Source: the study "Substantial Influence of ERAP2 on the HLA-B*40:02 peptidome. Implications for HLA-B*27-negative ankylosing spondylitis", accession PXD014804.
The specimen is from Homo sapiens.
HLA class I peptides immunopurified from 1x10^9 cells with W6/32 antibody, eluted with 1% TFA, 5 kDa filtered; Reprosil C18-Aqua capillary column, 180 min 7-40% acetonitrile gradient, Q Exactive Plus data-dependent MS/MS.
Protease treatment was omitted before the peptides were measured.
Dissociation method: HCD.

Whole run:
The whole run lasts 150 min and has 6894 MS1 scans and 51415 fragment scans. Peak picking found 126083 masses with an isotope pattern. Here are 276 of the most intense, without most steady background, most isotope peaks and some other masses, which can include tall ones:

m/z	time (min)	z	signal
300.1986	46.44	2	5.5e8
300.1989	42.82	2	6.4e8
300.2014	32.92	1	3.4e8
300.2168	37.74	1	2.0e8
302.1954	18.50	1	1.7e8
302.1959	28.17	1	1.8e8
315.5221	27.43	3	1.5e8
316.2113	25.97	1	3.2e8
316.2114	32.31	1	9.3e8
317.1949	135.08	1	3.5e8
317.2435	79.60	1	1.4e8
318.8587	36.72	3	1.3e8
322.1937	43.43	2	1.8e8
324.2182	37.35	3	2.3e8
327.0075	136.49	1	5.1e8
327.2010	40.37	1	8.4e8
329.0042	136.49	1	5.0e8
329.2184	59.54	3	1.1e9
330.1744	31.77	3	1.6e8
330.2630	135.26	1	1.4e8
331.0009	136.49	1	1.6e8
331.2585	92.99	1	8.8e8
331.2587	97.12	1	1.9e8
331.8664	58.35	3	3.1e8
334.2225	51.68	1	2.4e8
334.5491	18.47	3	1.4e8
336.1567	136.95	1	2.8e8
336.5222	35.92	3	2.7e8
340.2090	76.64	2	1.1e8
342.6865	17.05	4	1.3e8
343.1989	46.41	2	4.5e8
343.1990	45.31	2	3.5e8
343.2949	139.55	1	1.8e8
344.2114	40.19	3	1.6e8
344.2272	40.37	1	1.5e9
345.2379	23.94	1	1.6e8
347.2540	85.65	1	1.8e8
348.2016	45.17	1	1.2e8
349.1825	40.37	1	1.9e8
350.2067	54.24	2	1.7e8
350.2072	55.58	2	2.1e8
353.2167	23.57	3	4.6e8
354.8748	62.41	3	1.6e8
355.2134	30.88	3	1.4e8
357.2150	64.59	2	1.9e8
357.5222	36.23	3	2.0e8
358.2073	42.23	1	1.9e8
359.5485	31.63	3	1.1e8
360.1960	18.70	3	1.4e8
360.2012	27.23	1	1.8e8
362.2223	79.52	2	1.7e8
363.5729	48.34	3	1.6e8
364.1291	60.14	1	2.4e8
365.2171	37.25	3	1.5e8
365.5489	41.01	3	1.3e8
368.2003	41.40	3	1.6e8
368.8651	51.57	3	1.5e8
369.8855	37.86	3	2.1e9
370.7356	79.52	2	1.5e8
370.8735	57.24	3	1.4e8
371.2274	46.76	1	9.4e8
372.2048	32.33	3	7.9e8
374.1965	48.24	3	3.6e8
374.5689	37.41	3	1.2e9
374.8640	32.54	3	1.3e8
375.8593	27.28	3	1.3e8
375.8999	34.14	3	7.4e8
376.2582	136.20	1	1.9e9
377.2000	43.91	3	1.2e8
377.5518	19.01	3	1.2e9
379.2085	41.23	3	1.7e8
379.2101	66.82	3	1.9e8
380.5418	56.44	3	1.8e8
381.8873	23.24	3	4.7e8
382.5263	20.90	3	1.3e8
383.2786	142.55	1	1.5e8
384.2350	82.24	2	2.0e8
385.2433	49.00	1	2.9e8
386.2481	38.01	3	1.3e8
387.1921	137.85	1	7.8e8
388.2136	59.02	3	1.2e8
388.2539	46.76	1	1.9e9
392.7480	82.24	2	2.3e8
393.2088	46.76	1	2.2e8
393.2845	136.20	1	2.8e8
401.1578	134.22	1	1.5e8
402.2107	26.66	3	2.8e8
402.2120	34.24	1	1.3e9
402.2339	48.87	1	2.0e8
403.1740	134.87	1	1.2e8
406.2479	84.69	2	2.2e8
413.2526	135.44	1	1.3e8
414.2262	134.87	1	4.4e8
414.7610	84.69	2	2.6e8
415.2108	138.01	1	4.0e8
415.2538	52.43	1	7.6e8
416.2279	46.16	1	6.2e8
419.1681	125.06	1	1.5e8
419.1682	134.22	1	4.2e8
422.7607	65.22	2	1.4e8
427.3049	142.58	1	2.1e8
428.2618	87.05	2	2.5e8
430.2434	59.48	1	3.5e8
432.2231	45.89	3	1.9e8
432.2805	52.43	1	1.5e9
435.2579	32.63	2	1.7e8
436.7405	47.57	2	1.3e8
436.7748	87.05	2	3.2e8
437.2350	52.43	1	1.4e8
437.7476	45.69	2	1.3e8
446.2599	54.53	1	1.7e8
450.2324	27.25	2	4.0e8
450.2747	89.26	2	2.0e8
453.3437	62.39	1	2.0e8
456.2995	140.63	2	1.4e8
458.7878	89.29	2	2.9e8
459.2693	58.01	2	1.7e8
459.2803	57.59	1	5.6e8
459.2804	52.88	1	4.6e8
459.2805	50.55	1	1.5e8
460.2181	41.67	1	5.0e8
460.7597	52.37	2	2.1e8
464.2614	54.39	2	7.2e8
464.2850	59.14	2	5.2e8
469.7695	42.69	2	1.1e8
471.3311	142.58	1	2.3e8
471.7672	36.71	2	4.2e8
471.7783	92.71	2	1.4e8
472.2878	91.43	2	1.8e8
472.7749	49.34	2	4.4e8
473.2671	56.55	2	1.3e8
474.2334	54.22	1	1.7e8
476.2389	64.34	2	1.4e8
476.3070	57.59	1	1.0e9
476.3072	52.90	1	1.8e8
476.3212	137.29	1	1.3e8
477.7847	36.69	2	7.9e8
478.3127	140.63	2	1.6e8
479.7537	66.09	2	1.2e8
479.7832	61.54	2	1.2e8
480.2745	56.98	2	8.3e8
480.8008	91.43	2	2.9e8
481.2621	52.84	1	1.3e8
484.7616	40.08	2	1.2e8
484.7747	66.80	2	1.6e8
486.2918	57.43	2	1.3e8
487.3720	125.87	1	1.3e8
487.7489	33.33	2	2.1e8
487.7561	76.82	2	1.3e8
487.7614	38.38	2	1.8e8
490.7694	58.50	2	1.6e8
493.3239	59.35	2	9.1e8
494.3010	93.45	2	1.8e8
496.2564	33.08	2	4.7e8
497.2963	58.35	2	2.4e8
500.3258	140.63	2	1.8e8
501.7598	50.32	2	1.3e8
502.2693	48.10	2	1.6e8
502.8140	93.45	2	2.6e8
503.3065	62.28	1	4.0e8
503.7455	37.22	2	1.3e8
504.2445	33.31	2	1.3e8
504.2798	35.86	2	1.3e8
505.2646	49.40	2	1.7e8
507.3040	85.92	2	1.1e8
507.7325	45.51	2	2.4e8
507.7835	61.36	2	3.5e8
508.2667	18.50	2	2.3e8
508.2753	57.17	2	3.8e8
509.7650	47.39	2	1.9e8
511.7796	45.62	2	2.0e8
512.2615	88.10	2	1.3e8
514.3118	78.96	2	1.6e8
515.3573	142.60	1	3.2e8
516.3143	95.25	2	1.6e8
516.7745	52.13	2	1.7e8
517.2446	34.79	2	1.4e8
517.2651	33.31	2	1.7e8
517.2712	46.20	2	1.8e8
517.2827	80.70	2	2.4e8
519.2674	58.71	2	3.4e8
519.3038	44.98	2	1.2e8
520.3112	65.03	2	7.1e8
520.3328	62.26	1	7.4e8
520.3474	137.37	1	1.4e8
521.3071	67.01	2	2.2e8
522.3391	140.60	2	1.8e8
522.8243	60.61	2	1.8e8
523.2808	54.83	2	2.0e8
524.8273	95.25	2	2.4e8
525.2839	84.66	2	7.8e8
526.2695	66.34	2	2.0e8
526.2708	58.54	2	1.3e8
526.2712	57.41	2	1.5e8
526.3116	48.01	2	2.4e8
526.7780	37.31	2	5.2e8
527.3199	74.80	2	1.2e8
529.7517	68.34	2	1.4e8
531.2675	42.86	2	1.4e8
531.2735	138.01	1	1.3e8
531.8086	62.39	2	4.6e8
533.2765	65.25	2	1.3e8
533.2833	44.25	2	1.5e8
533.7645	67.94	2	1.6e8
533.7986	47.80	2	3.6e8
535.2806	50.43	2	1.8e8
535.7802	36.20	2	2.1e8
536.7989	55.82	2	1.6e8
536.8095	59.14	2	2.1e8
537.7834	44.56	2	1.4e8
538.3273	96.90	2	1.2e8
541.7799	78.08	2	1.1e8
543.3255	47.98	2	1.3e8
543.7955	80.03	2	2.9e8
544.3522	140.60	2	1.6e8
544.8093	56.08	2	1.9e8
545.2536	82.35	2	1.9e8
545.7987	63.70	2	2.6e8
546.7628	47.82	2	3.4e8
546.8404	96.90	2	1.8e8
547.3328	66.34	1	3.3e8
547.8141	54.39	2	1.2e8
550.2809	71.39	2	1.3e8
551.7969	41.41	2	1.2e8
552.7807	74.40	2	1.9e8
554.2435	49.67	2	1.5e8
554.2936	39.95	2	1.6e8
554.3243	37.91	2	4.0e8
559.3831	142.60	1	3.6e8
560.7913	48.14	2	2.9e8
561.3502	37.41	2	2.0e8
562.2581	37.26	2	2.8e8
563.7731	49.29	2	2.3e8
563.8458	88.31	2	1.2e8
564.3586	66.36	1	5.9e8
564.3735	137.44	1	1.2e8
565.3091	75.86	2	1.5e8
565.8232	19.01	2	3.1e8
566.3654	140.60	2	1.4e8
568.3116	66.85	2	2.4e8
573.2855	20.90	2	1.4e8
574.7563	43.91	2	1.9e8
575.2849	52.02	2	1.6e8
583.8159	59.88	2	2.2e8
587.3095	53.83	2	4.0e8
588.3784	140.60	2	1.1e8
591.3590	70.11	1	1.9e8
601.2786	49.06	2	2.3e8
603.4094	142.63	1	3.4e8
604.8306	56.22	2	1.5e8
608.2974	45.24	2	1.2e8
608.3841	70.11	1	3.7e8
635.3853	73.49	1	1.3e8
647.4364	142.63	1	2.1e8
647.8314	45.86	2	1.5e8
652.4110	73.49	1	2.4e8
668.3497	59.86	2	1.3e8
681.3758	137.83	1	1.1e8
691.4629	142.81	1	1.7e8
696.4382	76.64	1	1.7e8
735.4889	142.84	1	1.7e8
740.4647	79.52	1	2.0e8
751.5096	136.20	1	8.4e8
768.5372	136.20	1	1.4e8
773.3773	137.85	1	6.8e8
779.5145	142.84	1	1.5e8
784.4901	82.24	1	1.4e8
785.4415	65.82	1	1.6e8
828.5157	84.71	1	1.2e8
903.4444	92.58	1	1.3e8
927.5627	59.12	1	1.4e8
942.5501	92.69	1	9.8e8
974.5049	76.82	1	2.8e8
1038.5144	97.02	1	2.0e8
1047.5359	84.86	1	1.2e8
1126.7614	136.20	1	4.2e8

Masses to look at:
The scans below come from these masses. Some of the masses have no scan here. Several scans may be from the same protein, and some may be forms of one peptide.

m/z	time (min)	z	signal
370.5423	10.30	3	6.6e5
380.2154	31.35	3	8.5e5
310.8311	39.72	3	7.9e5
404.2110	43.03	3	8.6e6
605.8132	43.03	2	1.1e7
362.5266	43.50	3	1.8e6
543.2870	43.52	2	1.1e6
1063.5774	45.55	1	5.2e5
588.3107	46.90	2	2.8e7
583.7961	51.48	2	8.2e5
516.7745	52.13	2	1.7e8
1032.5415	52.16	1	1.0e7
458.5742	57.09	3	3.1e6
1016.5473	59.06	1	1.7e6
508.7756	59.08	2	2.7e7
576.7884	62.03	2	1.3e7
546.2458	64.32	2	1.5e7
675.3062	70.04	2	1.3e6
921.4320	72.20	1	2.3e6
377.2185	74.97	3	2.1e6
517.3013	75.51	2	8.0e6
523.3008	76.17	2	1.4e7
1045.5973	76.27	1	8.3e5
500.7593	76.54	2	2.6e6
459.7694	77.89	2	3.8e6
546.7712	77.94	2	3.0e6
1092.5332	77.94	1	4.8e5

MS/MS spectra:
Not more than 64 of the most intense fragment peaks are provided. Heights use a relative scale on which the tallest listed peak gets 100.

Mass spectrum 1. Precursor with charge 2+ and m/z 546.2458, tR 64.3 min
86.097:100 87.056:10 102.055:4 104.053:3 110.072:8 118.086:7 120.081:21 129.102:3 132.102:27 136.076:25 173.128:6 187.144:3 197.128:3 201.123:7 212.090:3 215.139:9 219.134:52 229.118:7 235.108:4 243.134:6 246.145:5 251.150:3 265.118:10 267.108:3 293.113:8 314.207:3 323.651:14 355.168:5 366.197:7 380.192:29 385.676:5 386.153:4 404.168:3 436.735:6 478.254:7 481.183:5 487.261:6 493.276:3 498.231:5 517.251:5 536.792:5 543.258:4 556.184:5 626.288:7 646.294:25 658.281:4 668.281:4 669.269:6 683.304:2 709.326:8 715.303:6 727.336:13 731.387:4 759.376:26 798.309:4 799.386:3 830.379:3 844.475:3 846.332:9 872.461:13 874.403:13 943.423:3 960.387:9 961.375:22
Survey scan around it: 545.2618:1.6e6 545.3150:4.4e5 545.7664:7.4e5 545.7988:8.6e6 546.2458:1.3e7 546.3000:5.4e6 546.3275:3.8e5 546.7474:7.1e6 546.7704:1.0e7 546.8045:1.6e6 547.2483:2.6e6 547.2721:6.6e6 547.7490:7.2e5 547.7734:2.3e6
ID: YEIHDGMNL
Assignment confidence: confident, 99%
From: Ubiquitin-like protein 5 (UBL5, Q9BZL1)
Fragment annotation: 86.097 = L/I immonium; 87.056 = N immonium; 102.055 = E immonium; 104.053 = M immonium; 110.072 = H immonium; 132.102 = y1; 136.076 = Y immonium; 229.118 = y2-NH3; 246.145 = y2; 265.118 = a2; 293.113 = b2; 380.192 = internal EIH; 543.258 = b4; 658.281 = b5; 668.281 = y6-H2O; 669.269 = y6-NH3; 715.303 = b6; 799.386 = y7; 846.332 = b7; 960.387 = b8
Probable co-eluting peptide: HEHIEILTV (2+, m/z 545.80): 118.086 = y1; 219.134 = y2; 267.108 = b2; 404.168 = b3; 517.251 = b4; 646.294 = b5; 759.376 = b6; 872.461 = b7

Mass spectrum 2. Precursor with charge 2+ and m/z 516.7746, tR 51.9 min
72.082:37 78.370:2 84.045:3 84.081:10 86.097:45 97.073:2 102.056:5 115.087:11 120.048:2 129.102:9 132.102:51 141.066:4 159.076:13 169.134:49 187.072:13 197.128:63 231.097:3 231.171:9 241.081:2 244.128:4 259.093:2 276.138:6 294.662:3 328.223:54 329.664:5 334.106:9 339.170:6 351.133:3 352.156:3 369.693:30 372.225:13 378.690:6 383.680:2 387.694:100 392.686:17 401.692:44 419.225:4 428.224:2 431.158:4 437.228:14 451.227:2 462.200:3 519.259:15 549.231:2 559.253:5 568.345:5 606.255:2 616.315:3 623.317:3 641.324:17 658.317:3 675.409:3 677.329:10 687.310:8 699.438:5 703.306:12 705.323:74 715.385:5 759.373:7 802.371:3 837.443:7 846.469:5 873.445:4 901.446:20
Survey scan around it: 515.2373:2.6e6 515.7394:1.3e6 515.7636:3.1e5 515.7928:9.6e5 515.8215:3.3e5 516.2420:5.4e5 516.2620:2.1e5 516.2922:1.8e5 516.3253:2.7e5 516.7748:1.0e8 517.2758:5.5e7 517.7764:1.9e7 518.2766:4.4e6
ID: GEM[Oxidation]KSGVPVL
Assignment confidence: confident, 99%
From: Programmed cell death protein 4 (PDCD4, Q53EL6)
Fragment annotation: 72.082 = V immonium; 84.045 = E-H2O immonium; 84.081 = K-NH3 immonium; 86.097 = L/I immonium; 102.056 = E immonium; 132.102 = y1; 159.076 = a2; 169.134 = internal VP-CO; 187.072 = b2; 197.128 = internal VP; 231.171 = y2; 244.128 = internal SGV; 276.138 = internal M[Oxidation]K; 328.223 = y3; 334.106 = b3; 372.225 = internal KSGV; 392.686 = b8-H2O(2+); 401.692 = b8(2+); 451.227 = b9(2+); 462.200 = b4; 549.231 = b5; 606.255 = b6; 641.324 = b7-CH4SO; 677.329 = a7; 687.310 = b7-H2O; 699.438 = y7; 705.323 = b7; 802.371 = b8; 837.443 = b9-CH4SO; 846.469 = y8; 873.445 = a9; 901.446 = b9

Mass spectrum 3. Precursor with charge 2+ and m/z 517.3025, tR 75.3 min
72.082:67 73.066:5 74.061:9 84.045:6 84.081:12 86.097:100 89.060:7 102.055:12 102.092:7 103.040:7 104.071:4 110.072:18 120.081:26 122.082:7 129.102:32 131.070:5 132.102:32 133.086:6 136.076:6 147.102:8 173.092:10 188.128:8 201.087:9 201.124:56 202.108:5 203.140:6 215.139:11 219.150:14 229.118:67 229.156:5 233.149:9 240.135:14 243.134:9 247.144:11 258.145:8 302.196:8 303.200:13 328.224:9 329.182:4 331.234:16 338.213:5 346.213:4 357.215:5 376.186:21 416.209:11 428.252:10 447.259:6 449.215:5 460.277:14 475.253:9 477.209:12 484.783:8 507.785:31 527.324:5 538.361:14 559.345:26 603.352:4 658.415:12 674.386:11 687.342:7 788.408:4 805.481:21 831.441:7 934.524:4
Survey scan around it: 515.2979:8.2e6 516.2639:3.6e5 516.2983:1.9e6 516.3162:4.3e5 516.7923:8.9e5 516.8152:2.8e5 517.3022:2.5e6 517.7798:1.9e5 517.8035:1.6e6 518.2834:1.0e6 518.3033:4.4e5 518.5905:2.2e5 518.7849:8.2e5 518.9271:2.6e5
ID: VEFVVEKAL
Assignment confidence: confident, 99%
From: Fanconi anemia group I protein (FANCI, Q9NVI1)
Fragment annotation: 72.082 = V immonium; 84.045 = E-H2O immonium; 84.081 = K-NH3 immonium; 86.097 = L/I immonium; 102.055 = E immonium; 120.081 = F immonium; 132.102 = y1; 201.124 = a2; 203.140 = y2; 219.150 = internal FV-CO; 229.118 = b2; 240.135 = internal EK-H2O; 247.144 = internal FV; 258.145 = internal EK; 329.182 = internal EKA; 331.234 = y3; 346.213 = internal FVV; 357.215 = internal VEK; 376.186 = b3; 428.252 = internal VEKA; 447.259 = a4; 460.277 = y4; 475.253 = b4; 559.345 = y5; 658.415 = y6; 805.481 = y7; 934.524 = y8

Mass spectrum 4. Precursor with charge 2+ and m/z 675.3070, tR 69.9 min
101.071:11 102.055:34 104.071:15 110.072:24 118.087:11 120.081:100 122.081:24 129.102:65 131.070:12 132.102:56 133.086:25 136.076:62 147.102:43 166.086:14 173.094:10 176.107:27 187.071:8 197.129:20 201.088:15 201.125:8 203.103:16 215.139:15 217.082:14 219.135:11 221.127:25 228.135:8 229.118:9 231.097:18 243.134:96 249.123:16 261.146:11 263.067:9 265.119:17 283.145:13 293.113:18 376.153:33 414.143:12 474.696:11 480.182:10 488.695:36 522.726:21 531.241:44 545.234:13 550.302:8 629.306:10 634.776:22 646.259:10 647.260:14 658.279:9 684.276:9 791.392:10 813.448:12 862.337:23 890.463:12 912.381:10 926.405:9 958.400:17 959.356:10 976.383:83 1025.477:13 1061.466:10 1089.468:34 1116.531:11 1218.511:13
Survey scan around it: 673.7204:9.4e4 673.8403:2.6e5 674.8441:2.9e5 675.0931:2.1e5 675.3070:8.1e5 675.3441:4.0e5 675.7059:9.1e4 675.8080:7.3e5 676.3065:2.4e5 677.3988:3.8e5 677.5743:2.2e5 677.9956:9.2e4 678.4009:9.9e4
Against scan 1, the neutral mass is about 258.12 Da heavier. Shared peaks include that scan's b2, b5 and y1. Moved by the same mass: that scan's b8 to 1218.511 (b10 here).
ID: YEIHDGM[Oxidation]NLEL
Assignment confidence: probable, 95%
From: Ubiquitin-like protein 5 (UBL5, Q9BZL1)
Fragment annotation: 102.055 = E immonium; 110.072 = H immonium; 132.102 = y1; 136.076 = Y immonium; 243.134 = y2-H2O; 261.146 = y2; 265.119 = a2; 293.113 = b2; 480.182 = b8-NH3(2+); 488.695 = b8(2+); 545.234 = b9(2+); 658.279 = b5; 862.337 = b7; 912.381 = b8-CH4SO; 926.405 = y8-H2O; 959.356 = b8-NH3; 976.383 = b8; 1061.466 = a9; 1089.468 = b9; 1218.511 = b10

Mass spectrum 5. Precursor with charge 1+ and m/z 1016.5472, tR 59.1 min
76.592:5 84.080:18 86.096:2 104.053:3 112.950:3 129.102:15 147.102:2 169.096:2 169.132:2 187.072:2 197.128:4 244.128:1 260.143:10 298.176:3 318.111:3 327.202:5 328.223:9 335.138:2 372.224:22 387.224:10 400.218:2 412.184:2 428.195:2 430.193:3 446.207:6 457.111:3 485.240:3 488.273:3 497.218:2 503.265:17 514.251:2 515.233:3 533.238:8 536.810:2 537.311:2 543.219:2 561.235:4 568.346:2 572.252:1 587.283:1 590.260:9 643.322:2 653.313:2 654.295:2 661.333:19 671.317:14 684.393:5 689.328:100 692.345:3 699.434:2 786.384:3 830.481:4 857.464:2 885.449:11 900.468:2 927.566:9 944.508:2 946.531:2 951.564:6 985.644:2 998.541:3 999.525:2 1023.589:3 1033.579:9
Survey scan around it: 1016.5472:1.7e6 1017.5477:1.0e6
Relative to scan 2, this peptide measures about 15.99 Da lighter. Shared peaks include scan 2's b2, y3 and y7. Shifted by that mass: scan 2's b3 to 318.111, b4 to 446.207, b5 to 533.238, b6 to 590.260, b7 to 689.328.
ID: GEMKSGVPVL
Assignment confidence: confident, 99%
From: Programmed cell death protein 4 (PDCD4, Q53EL6)
Fragment annotation: 84.080 = K-NH3 immonium; 86.096 = L/I immonium; 104.053 = M immonium; 169.132 = internal VP-CO; 187.072 = b2; 197.128 = internal VP; 244.128 = internal SGV; 260.143 = internal MK; 318.111 = b3; 328.223 = y3; 372.224 = internal KSGV; 446.207 = b4; 515.233 = b5-H2O; 533.238 = b5; 572.252 = b6-H2O; 590.260 = b6; 661.333 = a7; 671.317 = b7-H2O; 689.328 = b7; 699.434 = y7; 786.384 = b8; 830.481 = y8; 885.449 = b9; 998.541 = p-H2O; 999.525 = p-NH3

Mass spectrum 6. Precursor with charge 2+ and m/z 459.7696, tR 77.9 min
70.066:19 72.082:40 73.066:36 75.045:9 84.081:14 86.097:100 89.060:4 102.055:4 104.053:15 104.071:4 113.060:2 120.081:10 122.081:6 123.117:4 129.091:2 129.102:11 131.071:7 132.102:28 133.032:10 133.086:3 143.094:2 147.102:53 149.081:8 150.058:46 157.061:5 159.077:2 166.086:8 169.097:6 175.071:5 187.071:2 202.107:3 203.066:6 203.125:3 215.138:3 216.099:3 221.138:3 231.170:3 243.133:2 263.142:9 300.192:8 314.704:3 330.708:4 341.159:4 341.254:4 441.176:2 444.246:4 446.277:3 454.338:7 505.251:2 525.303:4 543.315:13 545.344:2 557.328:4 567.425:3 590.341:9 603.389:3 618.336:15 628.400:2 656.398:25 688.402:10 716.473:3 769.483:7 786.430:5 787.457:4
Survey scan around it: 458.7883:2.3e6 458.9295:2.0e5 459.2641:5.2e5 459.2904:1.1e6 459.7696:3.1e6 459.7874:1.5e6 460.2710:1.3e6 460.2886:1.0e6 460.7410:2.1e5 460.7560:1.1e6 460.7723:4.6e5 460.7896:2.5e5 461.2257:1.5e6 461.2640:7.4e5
ID: SDLKVILM
Assignment confidence: confident, 99%
From: ATP-dependent DNA/RNA helicase DHX36 (DHX36, Q9H2U1)
Fragment annotation: 72.082 = V immonium; 84.081 = K-NH3 immonium; 86.097 = L/I immonium; 104.053 = M immonium; 150.058 = y1; 175.071 = a2; 203.066 = b2; 263.142 = y2; 341.254 = internal LKV; 444.246 = b4; 454.338 = internal LKVI; 525.303 = b5-H2O; 543.315 = b5; 603.389 = y5; 628.400 = a6; 656.398 = b6; 716.473 = y6; 769.483 = b7

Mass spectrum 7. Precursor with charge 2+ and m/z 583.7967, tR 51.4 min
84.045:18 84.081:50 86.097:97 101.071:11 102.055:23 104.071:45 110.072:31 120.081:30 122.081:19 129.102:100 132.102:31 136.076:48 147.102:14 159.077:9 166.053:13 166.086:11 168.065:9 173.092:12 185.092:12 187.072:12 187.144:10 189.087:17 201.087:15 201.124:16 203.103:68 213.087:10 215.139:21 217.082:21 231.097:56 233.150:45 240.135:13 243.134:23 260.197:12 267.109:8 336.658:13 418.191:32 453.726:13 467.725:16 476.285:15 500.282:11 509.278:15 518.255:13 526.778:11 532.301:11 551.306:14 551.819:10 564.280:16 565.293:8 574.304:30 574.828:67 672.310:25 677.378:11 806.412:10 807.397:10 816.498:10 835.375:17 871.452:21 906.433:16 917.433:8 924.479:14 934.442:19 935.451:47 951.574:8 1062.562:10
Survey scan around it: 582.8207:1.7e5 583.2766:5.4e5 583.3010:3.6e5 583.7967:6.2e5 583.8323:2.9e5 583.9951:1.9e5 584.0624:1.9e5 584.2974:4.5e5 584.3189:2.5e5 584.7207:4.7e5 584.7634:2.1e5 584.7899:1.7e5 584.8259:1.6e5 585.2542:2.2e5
ID: KENYHYVTI
Assignment confidence: confident, 99%
From: Nucleotide triphosphate diphosphatase NUDT15 (NUDT15, Q9NV35)
Fragment annotation: 84.045 = E-H2O immonium; 84.081 = K-NH3 immonium; 86.097 = L/I immonium; 102.055 = E immonium; 110.072 = H immonium; 132.102 = y1; 136.076 = Y immonium; 215.139 = y2-H2O; 233.150 = y2; 240.135 = b2-H2O; 336.658 = b5(2+); 418.191 = b6(2+); 467.725 = b7(2+); 672.310 = b5; 835.375 = b6; 934.442 = b7

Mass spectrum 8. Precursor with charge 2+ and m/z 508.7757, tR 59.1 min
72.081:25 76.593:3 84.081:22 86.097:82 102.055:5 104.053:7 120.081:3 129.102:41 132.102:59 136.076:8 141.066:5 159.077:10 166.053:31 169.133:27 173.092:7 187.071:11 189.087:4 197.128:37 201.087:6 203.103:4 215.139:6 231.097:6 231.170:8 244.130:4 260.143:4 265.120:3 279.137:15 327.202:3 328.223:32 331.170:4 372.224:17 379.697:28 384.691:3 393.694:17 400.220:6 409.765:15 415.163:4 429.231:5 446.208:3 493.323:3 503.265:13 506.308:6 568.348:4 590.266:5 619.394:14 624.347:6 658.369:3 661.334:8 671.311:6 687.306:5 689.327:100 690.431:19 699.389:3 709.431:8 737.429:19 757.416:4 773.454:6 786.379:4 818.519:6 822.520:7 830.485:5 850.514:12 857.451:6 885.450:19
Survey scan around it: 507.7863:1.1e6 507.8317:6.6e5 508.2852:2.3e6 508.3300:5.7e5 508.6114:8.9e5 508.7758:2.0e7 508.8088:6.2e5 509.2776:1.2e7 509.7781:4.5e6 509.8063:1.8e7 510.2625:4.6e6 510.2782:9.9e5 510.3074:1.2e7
Same neutral mass as scan 5, in a different charge state and at about the same time. The peaks in common include that scan's b2, b4, b6, b7, b8, b9, y3 and y8.
ID: GEMKSGVPVL
Assignment confidence: confident, 99%
From: Programmed cell death protein 4 (PDCD4, Q53EL6)
Fragment annotation: 72.081 = V immonium; 84.081 = K-NH3 immonium; 86.097 = L/I immonium; 102.055 = E immonium; 104.053 = M immonium; 132.102 = y1; 159.077 = a2; 169.133 = internal VP-CO; 187.071 = b2; 197.128 = internal VP; 231.170 = y2; 244.130 = internal SGV; 260.143 = internal MK; 328.223 = y3; 372.224 = internal KSGV; 384.691 = b8-H2O(2+); 393.694 = b8(2+); 446.208 = b4; 590.266 = b6; 661.334 = a7; 689.327 = b7; 786.379 = b8; 830.485 = y8; 857.451 = a9; 885.450 = b9

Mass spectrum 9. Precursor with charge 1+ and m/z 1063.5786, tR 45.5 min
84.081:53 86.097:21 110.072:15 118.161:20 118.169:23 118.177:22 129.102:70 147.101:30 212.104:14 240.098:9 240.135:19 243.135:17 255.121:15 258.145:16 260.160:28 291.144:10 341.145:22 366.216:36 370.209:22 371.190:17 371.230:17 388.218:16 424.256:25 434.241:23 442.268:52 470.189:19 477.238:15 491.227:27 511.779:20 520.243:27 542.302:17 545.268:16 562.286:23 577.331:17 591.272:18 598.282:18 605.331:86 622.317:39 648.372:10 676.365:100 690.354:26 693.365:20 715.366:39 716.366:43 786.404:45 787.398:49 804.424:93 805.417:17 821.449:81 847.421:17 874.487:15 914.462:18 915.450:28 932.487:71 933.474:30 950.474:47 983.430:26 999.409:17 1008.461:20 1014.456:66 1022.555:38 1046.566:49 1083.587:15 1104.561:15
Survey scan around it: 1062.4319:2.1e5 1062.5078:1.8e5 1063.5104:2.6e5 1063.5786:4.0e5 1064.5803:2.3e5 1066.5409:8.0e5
ID: IEKAYAQQL
Assignment confidence: confident, 99%
From: Protein kinase C and casein kinase substrate in neurons protein 2 (PACSIN2, Q9UNF0) (or a close relative)
Fragment annotation: 84.081 = K-NH3 immonium; 86.097 = L/I immonium; 240.135 = internal EK-H2O; 243.135 = b2; 258.145 = internal EK; 260.160 = y2; 370.209 = y3-H2O; 371.230 = b3; 388.218 = y3; 424.256 = b4-H2O; 434.241 = internal KAYA; 442.268 = b4; 491.227 = internal YAQQ; 577.331 = a5; 605.331 = b5; 622.317 = y5; 648.372 = a6; 676.365 = b6; 693.365 = y6; 786.404 = b7-H2O; 787.398 = b7-NH3; 804.424 = b7; 821.449 = y7; 914.462 = b8-H2O; 915.450 = b8-NH3; 932.487 = b8; 933.474 = y8-NH3; 1046.566 = p-NH3

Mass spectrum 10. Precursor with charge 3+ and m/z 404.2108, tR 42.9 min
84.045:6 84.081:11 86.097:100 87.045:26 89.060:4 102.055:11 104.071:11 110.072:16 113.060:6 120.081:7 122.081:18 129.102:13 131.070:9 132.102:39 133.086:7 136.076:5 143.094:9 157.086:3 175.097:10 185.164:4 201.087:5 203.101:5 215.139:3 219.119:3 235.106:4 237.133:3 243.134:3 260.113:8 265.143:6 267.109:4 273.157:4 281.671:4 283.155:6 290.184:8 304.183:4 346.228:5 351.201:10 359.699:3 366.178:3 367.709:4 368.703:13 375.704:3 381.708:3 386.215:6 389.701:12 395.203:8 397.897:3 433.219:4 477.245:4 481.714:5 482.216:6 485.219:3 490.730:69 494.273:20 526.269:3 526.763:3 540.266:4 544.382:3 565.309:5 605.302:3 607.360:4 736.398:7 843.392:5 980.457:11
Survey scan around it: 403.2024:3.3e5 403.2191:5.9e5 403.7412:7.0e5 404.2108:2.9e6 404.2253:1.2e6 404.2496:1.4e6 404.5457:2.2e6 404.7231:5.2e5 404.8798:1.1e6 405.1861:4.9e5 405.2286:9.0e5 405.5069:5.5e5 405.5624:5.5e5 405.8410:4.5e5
ID: HERNLQSDVL
Assignment confidence: confident, 99%
From: ATP-dependent DNA/RNA helicase DHX36 (DHX36, Q9H2U1)
Fragment annotation: 84.045 = E-H2O immonium; 86.097 = L/I immonium; 102.055 = E immonium; 110.072 = H immonium; 132.102 = y1; 203.101 = b3-H2O(2+); 267.109 = b2; 389.701 = b6(2+); 433.219 = b7(2+); 482.216 = b8-NH3(2+); 490.730 = b8(2+); 540.266 = b9(2+); 980.457 = b8

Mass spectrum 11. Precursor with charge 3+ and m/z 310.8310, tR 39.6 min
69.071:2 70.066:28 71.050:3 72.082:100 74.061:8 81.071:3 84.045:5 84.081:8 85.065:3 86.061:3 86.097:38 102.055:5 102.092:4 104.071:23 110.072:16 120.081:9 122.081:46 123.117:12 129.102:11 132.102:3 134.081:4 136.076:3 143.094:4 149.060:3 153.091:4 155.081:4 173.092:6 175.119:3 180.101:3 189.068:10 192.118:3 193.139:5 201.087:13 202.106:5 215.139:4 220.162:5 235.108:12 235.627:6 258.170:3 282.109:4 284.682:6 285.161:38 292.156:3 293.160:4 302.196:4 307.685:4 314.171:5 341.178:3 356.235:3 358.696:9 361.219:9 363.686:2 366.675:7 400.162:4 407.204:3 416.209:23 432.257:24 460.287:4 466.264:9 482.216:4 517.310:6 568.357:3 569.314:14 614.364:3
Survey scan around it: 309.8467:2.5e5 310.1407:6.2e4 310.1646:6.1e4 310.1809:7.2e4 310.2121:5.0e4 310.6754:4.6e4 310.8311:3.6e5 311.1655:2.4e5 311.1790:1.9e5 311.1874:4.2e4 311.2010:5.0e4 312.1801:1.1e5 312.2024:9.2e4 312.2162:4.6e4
ID: VDFHGRTV
Assignment confidence: confident, 99%
From: Collagen alpha-1(XIX) chain (COL19A1, Q14993)
Fragment annotation: 72.082 = V immonium; 74.061 = T immonium; 110.072 = H immonium; 120.081 = F immonium; 285.161 = y5(2+); 358.696 = y6(2+); 400.162 = internal DFH; 407.204 = b7(2+); 416.209 = y7(2+); 432.257 = y4; 569.314 = y5

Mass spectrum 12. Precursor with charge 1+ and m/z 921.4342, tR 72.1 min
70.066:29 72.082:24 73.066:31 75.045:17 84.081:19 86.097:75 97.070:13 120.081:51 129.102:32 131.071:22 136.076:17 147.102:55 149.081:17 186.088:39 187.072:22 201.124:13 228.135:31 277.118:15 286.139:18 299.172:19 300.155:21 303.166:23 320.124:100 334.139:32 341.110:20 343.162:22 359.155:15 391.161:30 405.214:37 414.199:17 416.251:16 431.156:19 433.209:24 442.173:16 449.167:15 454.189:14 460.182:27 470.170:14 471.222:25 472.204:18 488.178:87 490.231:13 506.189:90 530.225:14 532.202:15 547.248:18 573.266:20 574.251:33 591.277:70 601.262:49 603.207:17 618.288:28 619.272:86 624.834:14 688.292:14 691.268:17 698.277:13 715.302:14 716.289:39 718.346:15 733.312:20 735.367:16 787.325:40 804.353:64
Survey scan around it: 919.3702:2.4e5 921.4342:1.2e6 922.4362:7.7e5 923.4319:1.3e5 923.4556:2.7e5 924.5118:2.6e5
ID: GEFGDINAV
Assignment confidence: likely, 75%
Competing matches: GEFGDLNAV, unlikely, 25%
Leucine and isoleucine cannot be told apart here.
From: Aftiphilin (AFTPH, Q6ULP2) (or a close relative)
Fragment annotation (best match): 72.082 = V immonium; 86.097 = L/I immonium; 120.081 = F immonium; 186.088 = internal NA; 187.072 = b2; 228.135 = internal IN; 277.118 = internal EF; 286.139 = internal GDI; 299.172 = internal INA; 303.166 = y3; 320.124 = internal FGD; 334.139 = b3; 343.162 = internal DIN; 391.161 = b4; 414.199 = internal DINA; 416.251 = y4; 433.209 = internal FGDI; 449.167 = internal EFGD; 488.178 = b5-H2O; 506.189 = b5; 591.277 = a6; 601.262 = b6-H2O; 619.272 = b6; 715.302 = b7-H2O; 716.289 = b7-NH3; 718.346 = y7-NH3; 733.312 = b7; 735.367 = y7; 787.325 = b8-NH3; 804.353 = b8

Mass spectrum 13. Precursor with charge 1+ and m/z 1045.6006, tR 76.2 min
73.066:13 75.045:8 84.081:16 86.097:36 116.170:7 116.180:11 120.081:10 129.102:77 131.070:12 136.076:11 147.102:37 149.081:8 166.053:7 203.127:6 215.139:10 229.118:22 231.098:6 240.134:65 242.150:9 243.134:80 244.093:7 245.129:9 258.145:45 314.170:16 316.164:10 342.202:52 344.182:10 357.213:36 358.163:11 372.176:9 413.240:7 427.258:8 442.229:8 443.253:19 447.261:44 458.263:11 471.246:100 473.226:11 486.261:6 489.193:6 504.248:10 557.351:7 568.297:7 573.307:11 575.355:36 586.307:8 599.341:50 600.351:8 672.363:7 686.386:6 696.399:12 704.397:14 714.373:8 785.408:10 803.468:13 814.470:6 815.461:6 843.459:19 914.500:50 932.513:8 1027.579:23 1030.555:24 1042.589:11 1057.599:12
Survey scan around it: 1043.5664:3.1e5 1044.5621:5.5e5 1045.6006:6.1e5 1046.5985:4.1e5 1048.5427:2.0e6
ID: IEVEKPFAI
Assignment confidence: probable, 90%
From: Peptidyl-prolyl cis-trans isomerase B (PPIB, P23284)
Fragment annotation: 84.081 = K-NH3 immonium; 86.097 = L/I immonium; 120.081 = F immonium; 215.139 = a2; 229.118 = internal EV; 240.134 = internal EK-H2O; 243.134 = b2; 245.129 = internal PF; 258.145 = internal EK; 316.164 = internal PFA; 342.202 = b3; 357.213 = internal VEK; 358.163 = internal EVE; 443.253 = a4; 447.261 = y4; 471.246 = b4; 575.355 = y5; 599.341 = b5; 686.386 = y6-H2O; 696.399 = b6; 704.397 = y6; 803.468 = y7; 843.459 = b7; 914.500 = b8; 932.513 = y8; 1027.579 = p-H2O

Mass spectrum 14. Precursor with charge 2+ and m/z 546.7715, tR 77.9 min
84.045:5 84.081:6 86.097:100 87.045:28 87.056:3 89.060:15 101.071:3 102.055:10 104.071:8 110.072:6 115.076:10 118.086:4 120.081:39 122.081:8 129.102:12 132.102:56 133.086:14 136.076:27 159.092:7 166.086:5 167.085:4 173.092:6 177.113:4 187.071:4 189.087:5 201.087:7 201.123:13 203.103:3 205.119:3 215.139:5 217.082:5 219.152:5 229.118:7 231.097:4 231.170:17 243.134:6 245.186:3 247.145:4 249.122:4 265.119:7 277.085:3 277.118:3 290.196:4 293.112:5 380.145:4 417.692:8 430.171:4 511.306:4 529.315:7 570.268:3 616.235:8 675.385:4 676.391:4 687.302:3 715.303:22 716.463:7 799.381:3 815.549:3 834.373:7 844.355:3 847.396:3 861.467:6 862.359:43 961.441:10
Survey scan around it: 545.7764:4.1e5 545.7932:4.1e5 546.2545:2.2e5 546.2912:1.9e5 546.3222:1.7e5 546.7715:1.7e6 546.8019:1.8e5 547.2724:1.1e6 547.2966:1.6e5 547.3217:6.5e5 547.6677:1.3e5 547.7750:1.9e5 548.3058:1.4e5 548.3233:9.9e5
ID: YEHGEVFVL
Assignment confidence: confident, 99%
From: CTP synthase 1 (CTPS1, P17812) (or a close relative)
Fragment annotation: 84.045 = E-H2O immonium; 86.097 = L/I immonium; 102.055 = E immonium; 110.072 = H immonium; 120.081 = F immonium; 132.102 = y1; 136.076 = Y immonium; 187.071 = internal GE; 201.123 = internal EV-CO; 229.118 = internal EV; 231.170 = y2; 247.145 = internal VF; 265.119 = a2; 293.112 = b2; 430.171 = b3; 616.235 = b5; 715.303 = b6; 844.355 = b7-H2O; 961.441 = b8

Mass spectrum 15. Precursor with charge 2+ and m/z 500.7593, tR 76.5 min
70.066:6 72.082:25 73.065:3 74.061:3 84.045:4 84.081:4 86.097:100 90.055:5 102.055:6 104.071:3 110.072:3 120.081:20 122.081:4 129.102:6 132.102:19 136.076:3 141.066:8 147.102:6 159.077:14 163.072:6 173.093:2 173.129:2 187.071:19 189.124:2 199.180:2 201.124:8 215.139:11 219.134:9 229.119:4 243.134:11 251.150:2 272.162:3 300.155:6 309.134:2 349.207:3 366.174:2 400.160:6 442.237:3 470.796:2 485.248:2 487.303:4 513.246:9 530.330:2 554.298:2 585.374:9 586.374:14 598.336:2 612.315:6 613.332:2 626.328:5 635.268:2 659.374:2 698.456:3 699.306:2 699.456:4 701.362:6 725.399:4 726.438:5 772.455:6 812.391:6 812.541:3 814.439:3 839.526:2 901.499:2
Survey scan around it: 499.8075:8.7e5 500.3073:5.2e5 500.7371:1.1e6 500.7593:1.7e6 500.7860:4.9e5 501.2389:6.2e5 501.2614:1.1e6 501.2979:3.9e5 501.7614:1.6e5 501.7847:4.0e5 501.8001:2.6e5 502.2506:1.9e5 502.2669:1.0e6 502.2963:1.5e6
ID: GEIFDHLVA
Assignment confidence: confident, 99%
From: Serine/threonine-protein kinase SIK3 (SIK3, Q9Y2K2)
Fragment annotation: 72.082 = V immonium; 84.045 = E-H2O immonium; 86.097 = L/I immonium; 90.055 = y1; 102.055 = E immonium; 110.072 = H immonium; 120.081 = F immonium; 159.077 = a2; 187.071 = b2; 189.124 = y2; 215.139 = internal EI-CO; 243.134 = internal EI; 251.150 = internal HL; 272.162 = a3; 300.155 = b3; 366.174 = internal DHL; 400.160 = internal FDH; 513.246 = internal IFDH; 554.298 = y5; 699.306 = b6; 701.362 = y6; 812.391 = b7; 814.439 = y7

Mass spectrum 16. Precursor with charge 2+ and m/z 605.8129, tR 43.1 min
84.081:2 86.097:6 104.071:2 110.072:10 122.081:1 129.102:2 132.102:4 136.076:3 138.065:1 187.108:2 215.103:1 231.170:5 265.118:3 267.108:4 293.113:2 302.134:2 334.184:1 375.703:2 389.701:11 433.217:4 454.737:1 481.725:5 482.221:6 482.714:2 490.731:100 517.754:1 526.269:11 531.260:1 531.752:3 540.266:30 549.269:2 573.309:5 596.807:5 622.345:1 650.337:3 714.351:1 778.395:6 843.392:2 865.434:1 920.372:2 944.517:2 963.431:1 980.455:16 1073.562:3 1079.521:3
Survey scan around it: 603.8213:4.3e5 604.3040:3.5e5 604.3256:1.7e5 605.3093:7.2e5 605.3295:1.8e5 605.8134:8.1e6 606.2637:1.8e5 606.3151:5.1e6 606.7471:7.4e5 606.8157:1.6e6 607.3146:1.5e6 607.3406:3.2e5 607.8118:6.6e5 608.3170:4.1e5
Same neutral mass as scan 10, in a different charge state and at about the same time. Shared peaks include that scan's b2, b6(2+), b7(2+), b8, b8(2+), b9(2+) and y1.
ID: HERNLQSDVL
Assignment confidence: confident, 99%
From: ATP-dependent DNA/RNA helicase DHX36 (DHX36, Q9H2U1)
Fragment annotation: 86.097 = L/I immonium; 110.072 = H immonium; 132.102 = y1; 187.108 = internal DV-CO; 215.103 = internal DV; 231.170 = y2; 267.108 = b2; 302.134 = internal SDV; 389.701 = b6(2+); 433.217 = b7(2+); 481.725 = b8-H2O(2+); 482.221 = b8-NH3(2+); 490.731 = b8(2+); 531.260 = b9-H2O(2+); 531.752 = b9-NH3(2+); 540.266 = b9(2+); 596.807 = p-H2O(2+); 622.345 = a5; 650.337 = b5; 778.395 = b6; 865.434 = b7; 944.517 = y8; 963.431 = b8-NH3; 980.455 = b8; 1073.562 = y9; 1079.521 = b9

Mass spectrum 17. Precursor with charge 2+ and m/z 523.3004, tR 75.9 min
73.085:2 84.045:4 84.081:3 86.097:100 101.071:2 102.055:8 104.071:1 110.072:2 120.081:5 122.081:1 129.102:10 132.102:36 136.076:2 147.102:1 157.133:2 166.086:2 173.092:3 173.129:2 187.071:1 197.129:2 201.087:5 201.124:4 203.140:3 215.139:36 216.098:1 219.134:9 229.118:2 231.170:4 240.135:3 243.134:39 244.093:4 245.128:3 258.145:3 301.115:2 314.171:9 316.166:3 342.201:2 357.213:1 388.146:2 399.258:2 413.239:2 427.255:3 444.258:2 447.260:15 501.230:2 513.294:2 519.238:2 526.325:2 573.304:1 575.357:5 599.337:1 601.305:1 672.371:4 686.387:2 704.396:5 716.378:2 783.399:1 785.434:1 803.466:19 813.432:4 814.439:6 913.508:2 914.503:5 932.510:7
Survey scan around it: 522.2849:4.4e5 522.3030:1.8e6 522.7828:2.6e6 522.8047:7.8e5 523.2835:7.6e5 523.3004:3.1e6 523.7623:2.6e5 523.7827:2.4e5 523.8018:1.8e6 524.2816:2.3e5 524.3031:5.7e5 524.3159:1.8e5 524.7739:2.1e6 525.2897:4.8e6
The same neutral mass as scan 13, in a different charge state and at about the same time. Shared peaks include that scan's b3, b5, b8, y4, y5, y6, y7 and y8.
ID: IEVEKPFAI
Assignment confidence: confident, 99%
From: Peptidyl-prolyl cis-trans isomerase B (PPIB, P23284)
Fragment annotation: 84.045 = E-H2O immonium; 84.081 = K-NH3 immonium; 86.097 = L/I immonium; 102.055 = E immonium; 120.081 = F immonium; 132.102 = y1; 201.124 = internal EV-CO; 203.140 = y2; 215.139 = a2; 229.118 = internal EV; 240.135 = internal EK-H2O; 243.134 = b2; 245.128 = internal PF; 258.145 = internal EK; 316.166 = internal PFA; 342.201 = b3; 357.213 = internal VEK; 444.258 = internal KPFA; 447.260 = y4; 575.357 = y5; 599.337 = b5; 686.387 = y6-H2O; 704.396 = y6; 803.466 = y7; 914.503 = b8; 932.510 = y8

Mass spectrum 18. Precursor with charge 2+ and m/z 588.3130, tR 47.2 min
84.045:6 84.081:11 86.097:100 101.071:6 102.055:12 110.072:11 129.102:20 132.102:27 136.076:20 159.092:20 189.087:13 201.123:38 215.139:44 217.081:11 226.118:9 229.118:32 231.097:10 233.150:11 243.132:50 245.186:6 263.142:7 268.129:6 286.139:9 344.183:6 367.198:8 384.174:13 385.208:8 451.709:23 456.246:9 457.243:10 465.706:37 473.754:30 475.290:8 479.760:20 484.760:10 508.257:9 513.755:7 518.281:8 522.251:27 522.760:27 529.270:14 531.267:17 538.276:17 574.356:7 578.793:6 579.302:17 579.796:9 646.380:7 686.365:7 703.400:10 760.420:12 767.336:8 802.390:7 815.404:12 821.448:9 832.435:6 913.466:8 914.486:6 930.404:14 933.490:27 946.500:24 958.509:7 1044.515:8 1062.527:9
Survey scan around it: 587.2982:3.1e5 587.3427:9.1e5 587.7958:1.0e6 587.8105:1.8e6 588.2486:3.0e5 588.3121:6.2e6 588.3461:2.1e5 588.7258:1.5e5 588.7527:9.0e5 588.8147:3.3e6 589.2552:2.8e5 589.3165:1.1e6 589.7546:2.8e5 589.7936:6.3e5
ID: IETEEVNKTL
Assignment confidence: confident, 99%
From: Rho GTPase-activating protein 4 (ARHGAP4, P98171)
Fragment annotation: 84.045 = E-H2O immonium; 84.081 = K-NH3 immonium; 86.097 = L/I immonium; 102.055 = E immonium; 132.102 = y1; 215.139 = a2; 233.150 = y2; 243.132 = b2; 344.183 = b3; 475.290 = y4; 513.755 = b9-H2O(2+); 522.760 = b9(2+); 574.356 = y5; 579.302 = p-H2O(2+); 579.796 = p-NH3(2+); 686.365 = y6-NH3; 703.400 = y6; 815.404 = y7-NH3; 832.435 = y7; 933.490 = y8; 1044.515 = b9; 1062.527 = y9
Probable co-eluting peptide: VEWNKKEEL (2+, m/z 587.81): 229.118 = b2; 518.281 = y4; 646.380 = y5; 760.420 = y6; 946.500 = y7

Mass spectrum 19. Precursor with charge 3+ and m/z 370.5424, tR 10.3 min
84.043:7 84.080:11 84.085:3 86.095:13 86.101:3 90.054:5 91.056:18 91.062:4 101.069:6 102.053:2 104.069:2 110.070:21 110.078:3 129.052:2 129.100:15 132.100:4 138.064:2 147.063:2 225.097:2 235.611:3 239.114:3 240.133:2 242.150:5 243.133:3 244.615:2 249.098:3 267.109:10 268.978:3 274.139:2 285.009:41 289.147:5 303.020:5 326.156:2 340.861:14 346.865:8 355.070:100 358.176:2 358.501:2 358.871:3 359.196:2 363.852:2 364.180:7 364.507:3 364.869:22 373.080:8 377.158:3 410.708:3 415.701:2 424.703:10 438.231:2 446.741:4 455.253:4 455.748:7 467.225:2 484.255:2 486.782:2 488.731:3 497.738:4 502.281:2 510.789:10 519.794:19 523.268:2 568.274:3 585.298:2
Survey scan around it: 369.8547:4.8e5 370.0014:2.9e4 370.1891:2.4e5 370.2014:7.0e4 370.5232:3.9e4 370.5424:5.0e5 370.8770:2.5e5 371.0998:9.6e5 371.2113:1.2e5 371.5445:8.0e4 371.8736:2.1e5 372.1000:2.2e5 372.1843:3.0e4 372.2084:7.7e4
ID: HERARIEKA
Assignment confidence: probable, 85%
From: Protein kinase C and casein kinase substrate in neurons protein 2 (PACSIN2, Q9UNF0)
Fragment annotation: 84.043 = E-H2O immonium; 84.080 = K-NH3 immonium; 86.095 = L/I immonium; 90.054 = y1; 102.053 = E immonium; 110.070 = H immonium; 239.114 = a2; 249.098 = b2-H2O; 267.109 = b2; 364.869 = p-NH3(3+); 438.231 = b7-NH3(2+); 446.741 = b7(2+); 486.782 = y8(2+); 510.789 = b8(2+)

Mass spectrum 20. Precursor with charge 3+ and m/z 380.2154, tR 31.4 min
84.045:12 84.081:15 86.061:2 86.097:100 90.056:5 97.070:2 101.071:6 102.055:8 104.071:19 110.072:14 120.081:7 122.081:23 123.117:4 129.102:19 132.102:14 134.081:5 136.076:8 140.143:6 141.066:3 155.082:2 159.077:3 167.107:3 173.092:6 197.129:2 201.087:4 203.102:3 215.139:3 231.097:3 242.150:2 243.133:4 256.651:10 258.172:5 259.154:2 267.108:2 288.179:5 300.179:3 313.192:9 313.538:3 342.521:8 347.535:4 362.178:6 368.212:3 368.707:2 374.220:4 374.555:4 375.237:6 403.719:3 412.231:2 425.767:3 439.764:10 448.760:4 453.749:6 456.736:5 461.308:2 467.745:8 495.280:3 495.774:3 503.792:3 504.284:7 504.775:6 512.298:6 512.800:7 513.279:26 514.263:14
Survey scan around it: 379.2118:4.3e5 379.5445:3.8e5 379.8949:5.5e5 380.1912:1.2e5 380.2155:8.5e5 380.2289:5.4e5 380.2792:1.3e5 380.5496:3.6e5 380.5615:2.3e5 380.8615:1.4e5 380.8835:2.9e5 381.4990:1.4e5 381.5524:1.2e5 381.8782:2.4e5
ID: IERDLHRSL
Assignment confidence: confident, 99%
From: TBC1 domain family member 9 (TBC1D9, Q6ZT07) (or a close relative)
Fragment annotation: 84.045 = E-H2O immonium; 86.097 = L/I immonium; 102.055 = E immonium; 110.072 = H immonium; 132.102 = y1; 215.139 = a2; 243.133 = b2; 256.651 = y4(2+); 313.192 = y5(2+); 342.521 = y8(3+); 375.237 = y3; 448.760 = y7(2+); 512.298 = y4; 513.279 = y8(2+); 514.263 = b4

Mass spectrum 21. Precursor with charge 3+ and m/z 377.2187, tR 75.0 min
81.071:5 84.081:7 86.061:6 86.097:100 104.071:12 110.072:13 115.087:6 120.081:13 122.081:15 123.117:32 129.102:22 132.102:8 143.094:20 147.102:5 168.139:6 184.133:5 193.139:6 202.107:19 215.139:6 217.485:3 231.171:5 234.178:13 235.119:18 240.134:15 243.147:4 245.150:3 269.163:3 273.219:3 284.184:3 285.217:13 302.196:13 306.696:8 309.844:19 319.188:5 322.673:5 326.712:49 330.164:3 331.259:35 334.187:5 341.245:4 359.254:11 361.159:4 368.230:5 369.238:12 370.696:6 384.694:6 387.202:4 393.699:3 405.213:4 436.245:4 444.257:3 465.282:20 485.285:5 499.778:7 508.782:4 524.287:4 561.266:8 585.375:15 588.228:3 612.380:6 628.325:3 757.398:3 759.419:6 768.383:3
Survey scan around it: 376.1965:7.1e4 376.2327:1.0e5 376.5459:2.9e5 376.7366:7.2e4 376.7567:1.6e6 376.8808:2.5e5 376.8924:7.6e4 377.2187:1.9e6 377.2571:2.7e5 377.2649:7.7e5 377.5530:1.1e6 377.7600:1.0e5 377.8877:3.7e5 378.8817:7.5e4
ID: IEKFFPHVL
Assignment confidence: confident, 99%
From: DNA replication complex GINS protein SLD5 (GINS4, Q9BRT9)
Fragment annotation: 84.081 = K-NH3 immonium; 86.097 = L/I immonium; 110.072 = H immonium; 120.081 = F immonium; 132.102 = y1; 215.139 = a2; 231.171 = y2; 334.187 = internal PHV; 368.230 = y3; 387.202 = internal EKF-H2O; 405.213 = internal EKF; 444.257 = y7(2+); 465.282 = y4; 499.778 = b8(2+); 508.782 = y8(2+); 759.419 = y6

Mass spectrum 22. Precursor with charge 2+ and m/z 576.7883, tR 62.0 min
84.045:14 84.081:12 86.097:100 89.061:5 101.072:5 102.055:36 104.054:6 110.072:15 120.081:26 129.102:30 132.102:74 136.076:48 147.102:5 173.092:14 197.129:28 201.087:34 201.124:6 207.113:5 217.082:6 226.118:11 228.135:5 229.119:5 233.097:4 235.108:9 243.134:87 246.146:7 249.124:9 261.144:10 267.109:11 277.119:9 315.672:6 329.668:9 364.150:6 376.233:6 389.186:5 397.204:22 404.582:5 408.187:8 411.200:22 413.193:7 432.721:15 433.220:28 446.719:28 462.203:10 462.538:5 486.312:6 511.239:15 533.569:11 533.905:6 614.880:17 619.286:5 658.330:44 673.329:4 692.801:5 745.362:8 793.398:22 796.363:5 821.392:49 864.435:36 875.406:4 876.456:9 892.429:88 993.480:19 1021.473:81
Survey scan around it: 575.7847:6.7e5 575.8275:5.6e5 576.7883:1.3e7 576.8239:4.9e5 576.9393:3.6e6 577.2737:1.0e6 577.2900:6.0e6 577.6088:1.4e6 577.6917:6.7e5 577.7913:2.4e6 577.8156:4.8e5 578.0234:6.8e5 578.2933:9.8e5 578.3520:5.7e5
ID: FERPQYAEI
Assignment confidence: confident, 99%
From: Mortality factor 4-like protein 2 (MORF4L2, Q15014) (or a close relative)
Fragment annotation: 84.045 = E-H2O immonium; 86.097 = L/I immonium; 101.072 = Q immonium; 102.055 = E immonium; 120.081 = F immonium; 132.102 = y1; 136.076 = Y immonium; 173.092 = internal AE-CO; 201.087 = internal AE; 207.113 = internal YA-CO; 226.118 = internal PQ; 235.108 = internal YA; 243.134 = y2-H2O; 249.124 = a2; 261.144 = y2; 277.119 = b2; 329.668 = b5(2+); 364.150 = internal YAE; 411.200 = b6(2+); 433.220 = b3; 446.719 = b7(2+); 511.239 = b8(2+); 658.330 = b5; 793.398 = a6; 821.392 = b6; 864.435 = a7; 875.406 = b7-NH3; 876.456 = y7; 892.429 = b7; 993.480 = a8; 1021.473 = b8

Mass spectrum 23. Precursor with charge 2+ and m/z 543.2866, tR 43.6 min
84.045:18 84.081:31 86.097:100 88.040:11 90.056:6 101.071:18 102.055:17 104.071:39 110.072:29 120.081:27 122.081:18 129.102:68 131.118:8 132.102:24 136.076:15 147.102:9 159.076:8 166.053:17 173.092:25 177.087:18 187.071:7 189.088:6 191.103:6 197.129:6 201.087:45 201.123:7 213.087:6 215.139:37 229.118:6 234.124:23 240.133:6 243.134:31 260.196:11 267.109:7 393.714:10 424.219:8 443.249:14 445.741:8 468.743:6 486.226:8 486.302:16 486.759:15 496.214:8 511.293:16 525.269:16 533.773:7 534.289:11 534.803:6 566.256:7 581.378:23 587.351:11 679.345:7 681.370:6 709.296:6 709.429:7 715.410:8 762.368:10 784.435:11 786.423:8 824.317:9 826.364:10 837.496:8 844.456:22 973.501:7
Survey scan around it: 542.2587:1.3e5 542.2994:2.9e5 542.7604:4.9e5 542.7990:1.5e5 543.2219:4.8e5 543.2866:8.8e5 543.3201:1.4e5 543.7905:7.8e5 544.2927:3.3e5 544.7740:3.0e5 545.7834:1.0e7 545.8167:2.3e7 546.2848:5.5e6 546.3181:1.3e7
ID: AEVHELM[Oxidation]KL
Assignment confidence: confident, 99%
From: Tyrosine-protein kinase JAK3 (JAK3, P52333)
Fragment annotation: 84.045 = E-H2O immonium; 84.081 = K-NH3 immonium; 86.097 = L/I immonium; 102.055 = E immonium; 110.072 = H immonium; 132.102 = y1; 173.092 = a2; 201.087 = b2; 260.196 = y2; 393.714 = y6(2+); 443.249 = y7(2+); 534.289 = p-H2O(2+); 566.256 = b5; 679.345 = b6; 786.423 = y6; 826.364 = b7

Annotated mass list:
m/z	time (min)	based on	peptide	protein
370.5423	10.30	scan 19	HERARIEKA	PACSIN2
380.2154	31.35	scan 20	IERDLHRSL	TBC1D9 (or a close relative)
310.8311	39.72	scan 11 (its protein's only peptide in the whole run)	VDFHGRTV	COL19A1 (rests on one peptide)
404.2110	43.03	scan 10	HERNLQSDVL	DHX36
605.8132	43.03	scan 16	HERNLQSDVL	DHX36
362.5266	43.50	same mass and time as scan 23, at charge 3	AEVHELM[Oxidation]KL	JAK3
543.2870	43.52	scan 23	AEVHELM[Oxidation]KL	JAK3
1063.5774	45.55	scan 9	IEKAYAQQL	PACSIN2 (or a close relative)
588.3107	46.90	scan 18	IETEEVNKTL	ARHGAP4
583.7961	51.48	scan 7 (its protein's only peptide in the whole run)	KENYHYVTI	NUDT15 (rests on one peptide)
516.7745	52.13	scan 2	GEM[Oxidation]KSGVPVL	PDCD4
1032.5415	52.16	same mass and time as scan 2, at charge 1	GEM[Oxidation]KSGVPVL	PDCD4
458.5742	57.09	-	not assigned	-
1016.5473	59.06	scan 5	GEMKSGVPVL	PDCD4
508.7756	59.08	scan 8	GEMKSGVPVL	PDCD4
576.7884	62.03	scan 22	FERPQYAEI	MORF4L2 (or a close relative)
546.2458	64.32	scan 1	YEIHDGMNL	UBL5
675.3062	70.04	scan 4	YEIHDGM[Oxidation]NLEL	UBL5
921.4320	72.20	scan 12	GEFGDINAV (I or L uncertain)	AFTPH (or a close relative)
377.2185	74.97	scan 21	IEKFFPHVL	GINS4
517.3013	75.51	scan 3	VEFVVEKAL	FANCI
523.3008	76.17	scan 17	IEVEKPFAI	PPIB
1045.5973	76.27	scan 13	IEVEKPFAI	PPIB
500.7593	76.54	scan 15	GEIFDHLVA	SIK3
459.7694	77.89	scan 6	SDLKVILM	DHX36
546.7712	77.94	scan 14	YEHGEVFVL	CTPS1 (or a close relative)
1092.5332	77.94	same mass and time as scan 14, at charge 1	YEHGEVFVL	CTPS1 (or a close relative)

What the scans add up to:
- Scans 1 and 4: 2 peptides of Ubiquitin-like protein 5 (UBL5, Q9BZL1). These scans cover residues 60-70 of its 73 residues.
- Scans 6, 10 and 16: 2 peptides of ATP-dependent DNA/RNA helicase DHX36 (DHX36, Q9H2U1). These scans cover residues 337-346 and 358-365 of its 1008 residues.
- Scans 9 and 19: 2 peptides of Protein kinase C and casein kinase substrate in neurons protein 2 (PACSIN2, Q9UNF0). These scans cover residues 46-59 of its 486 residues. 1 of the peptides could also come from a close relative.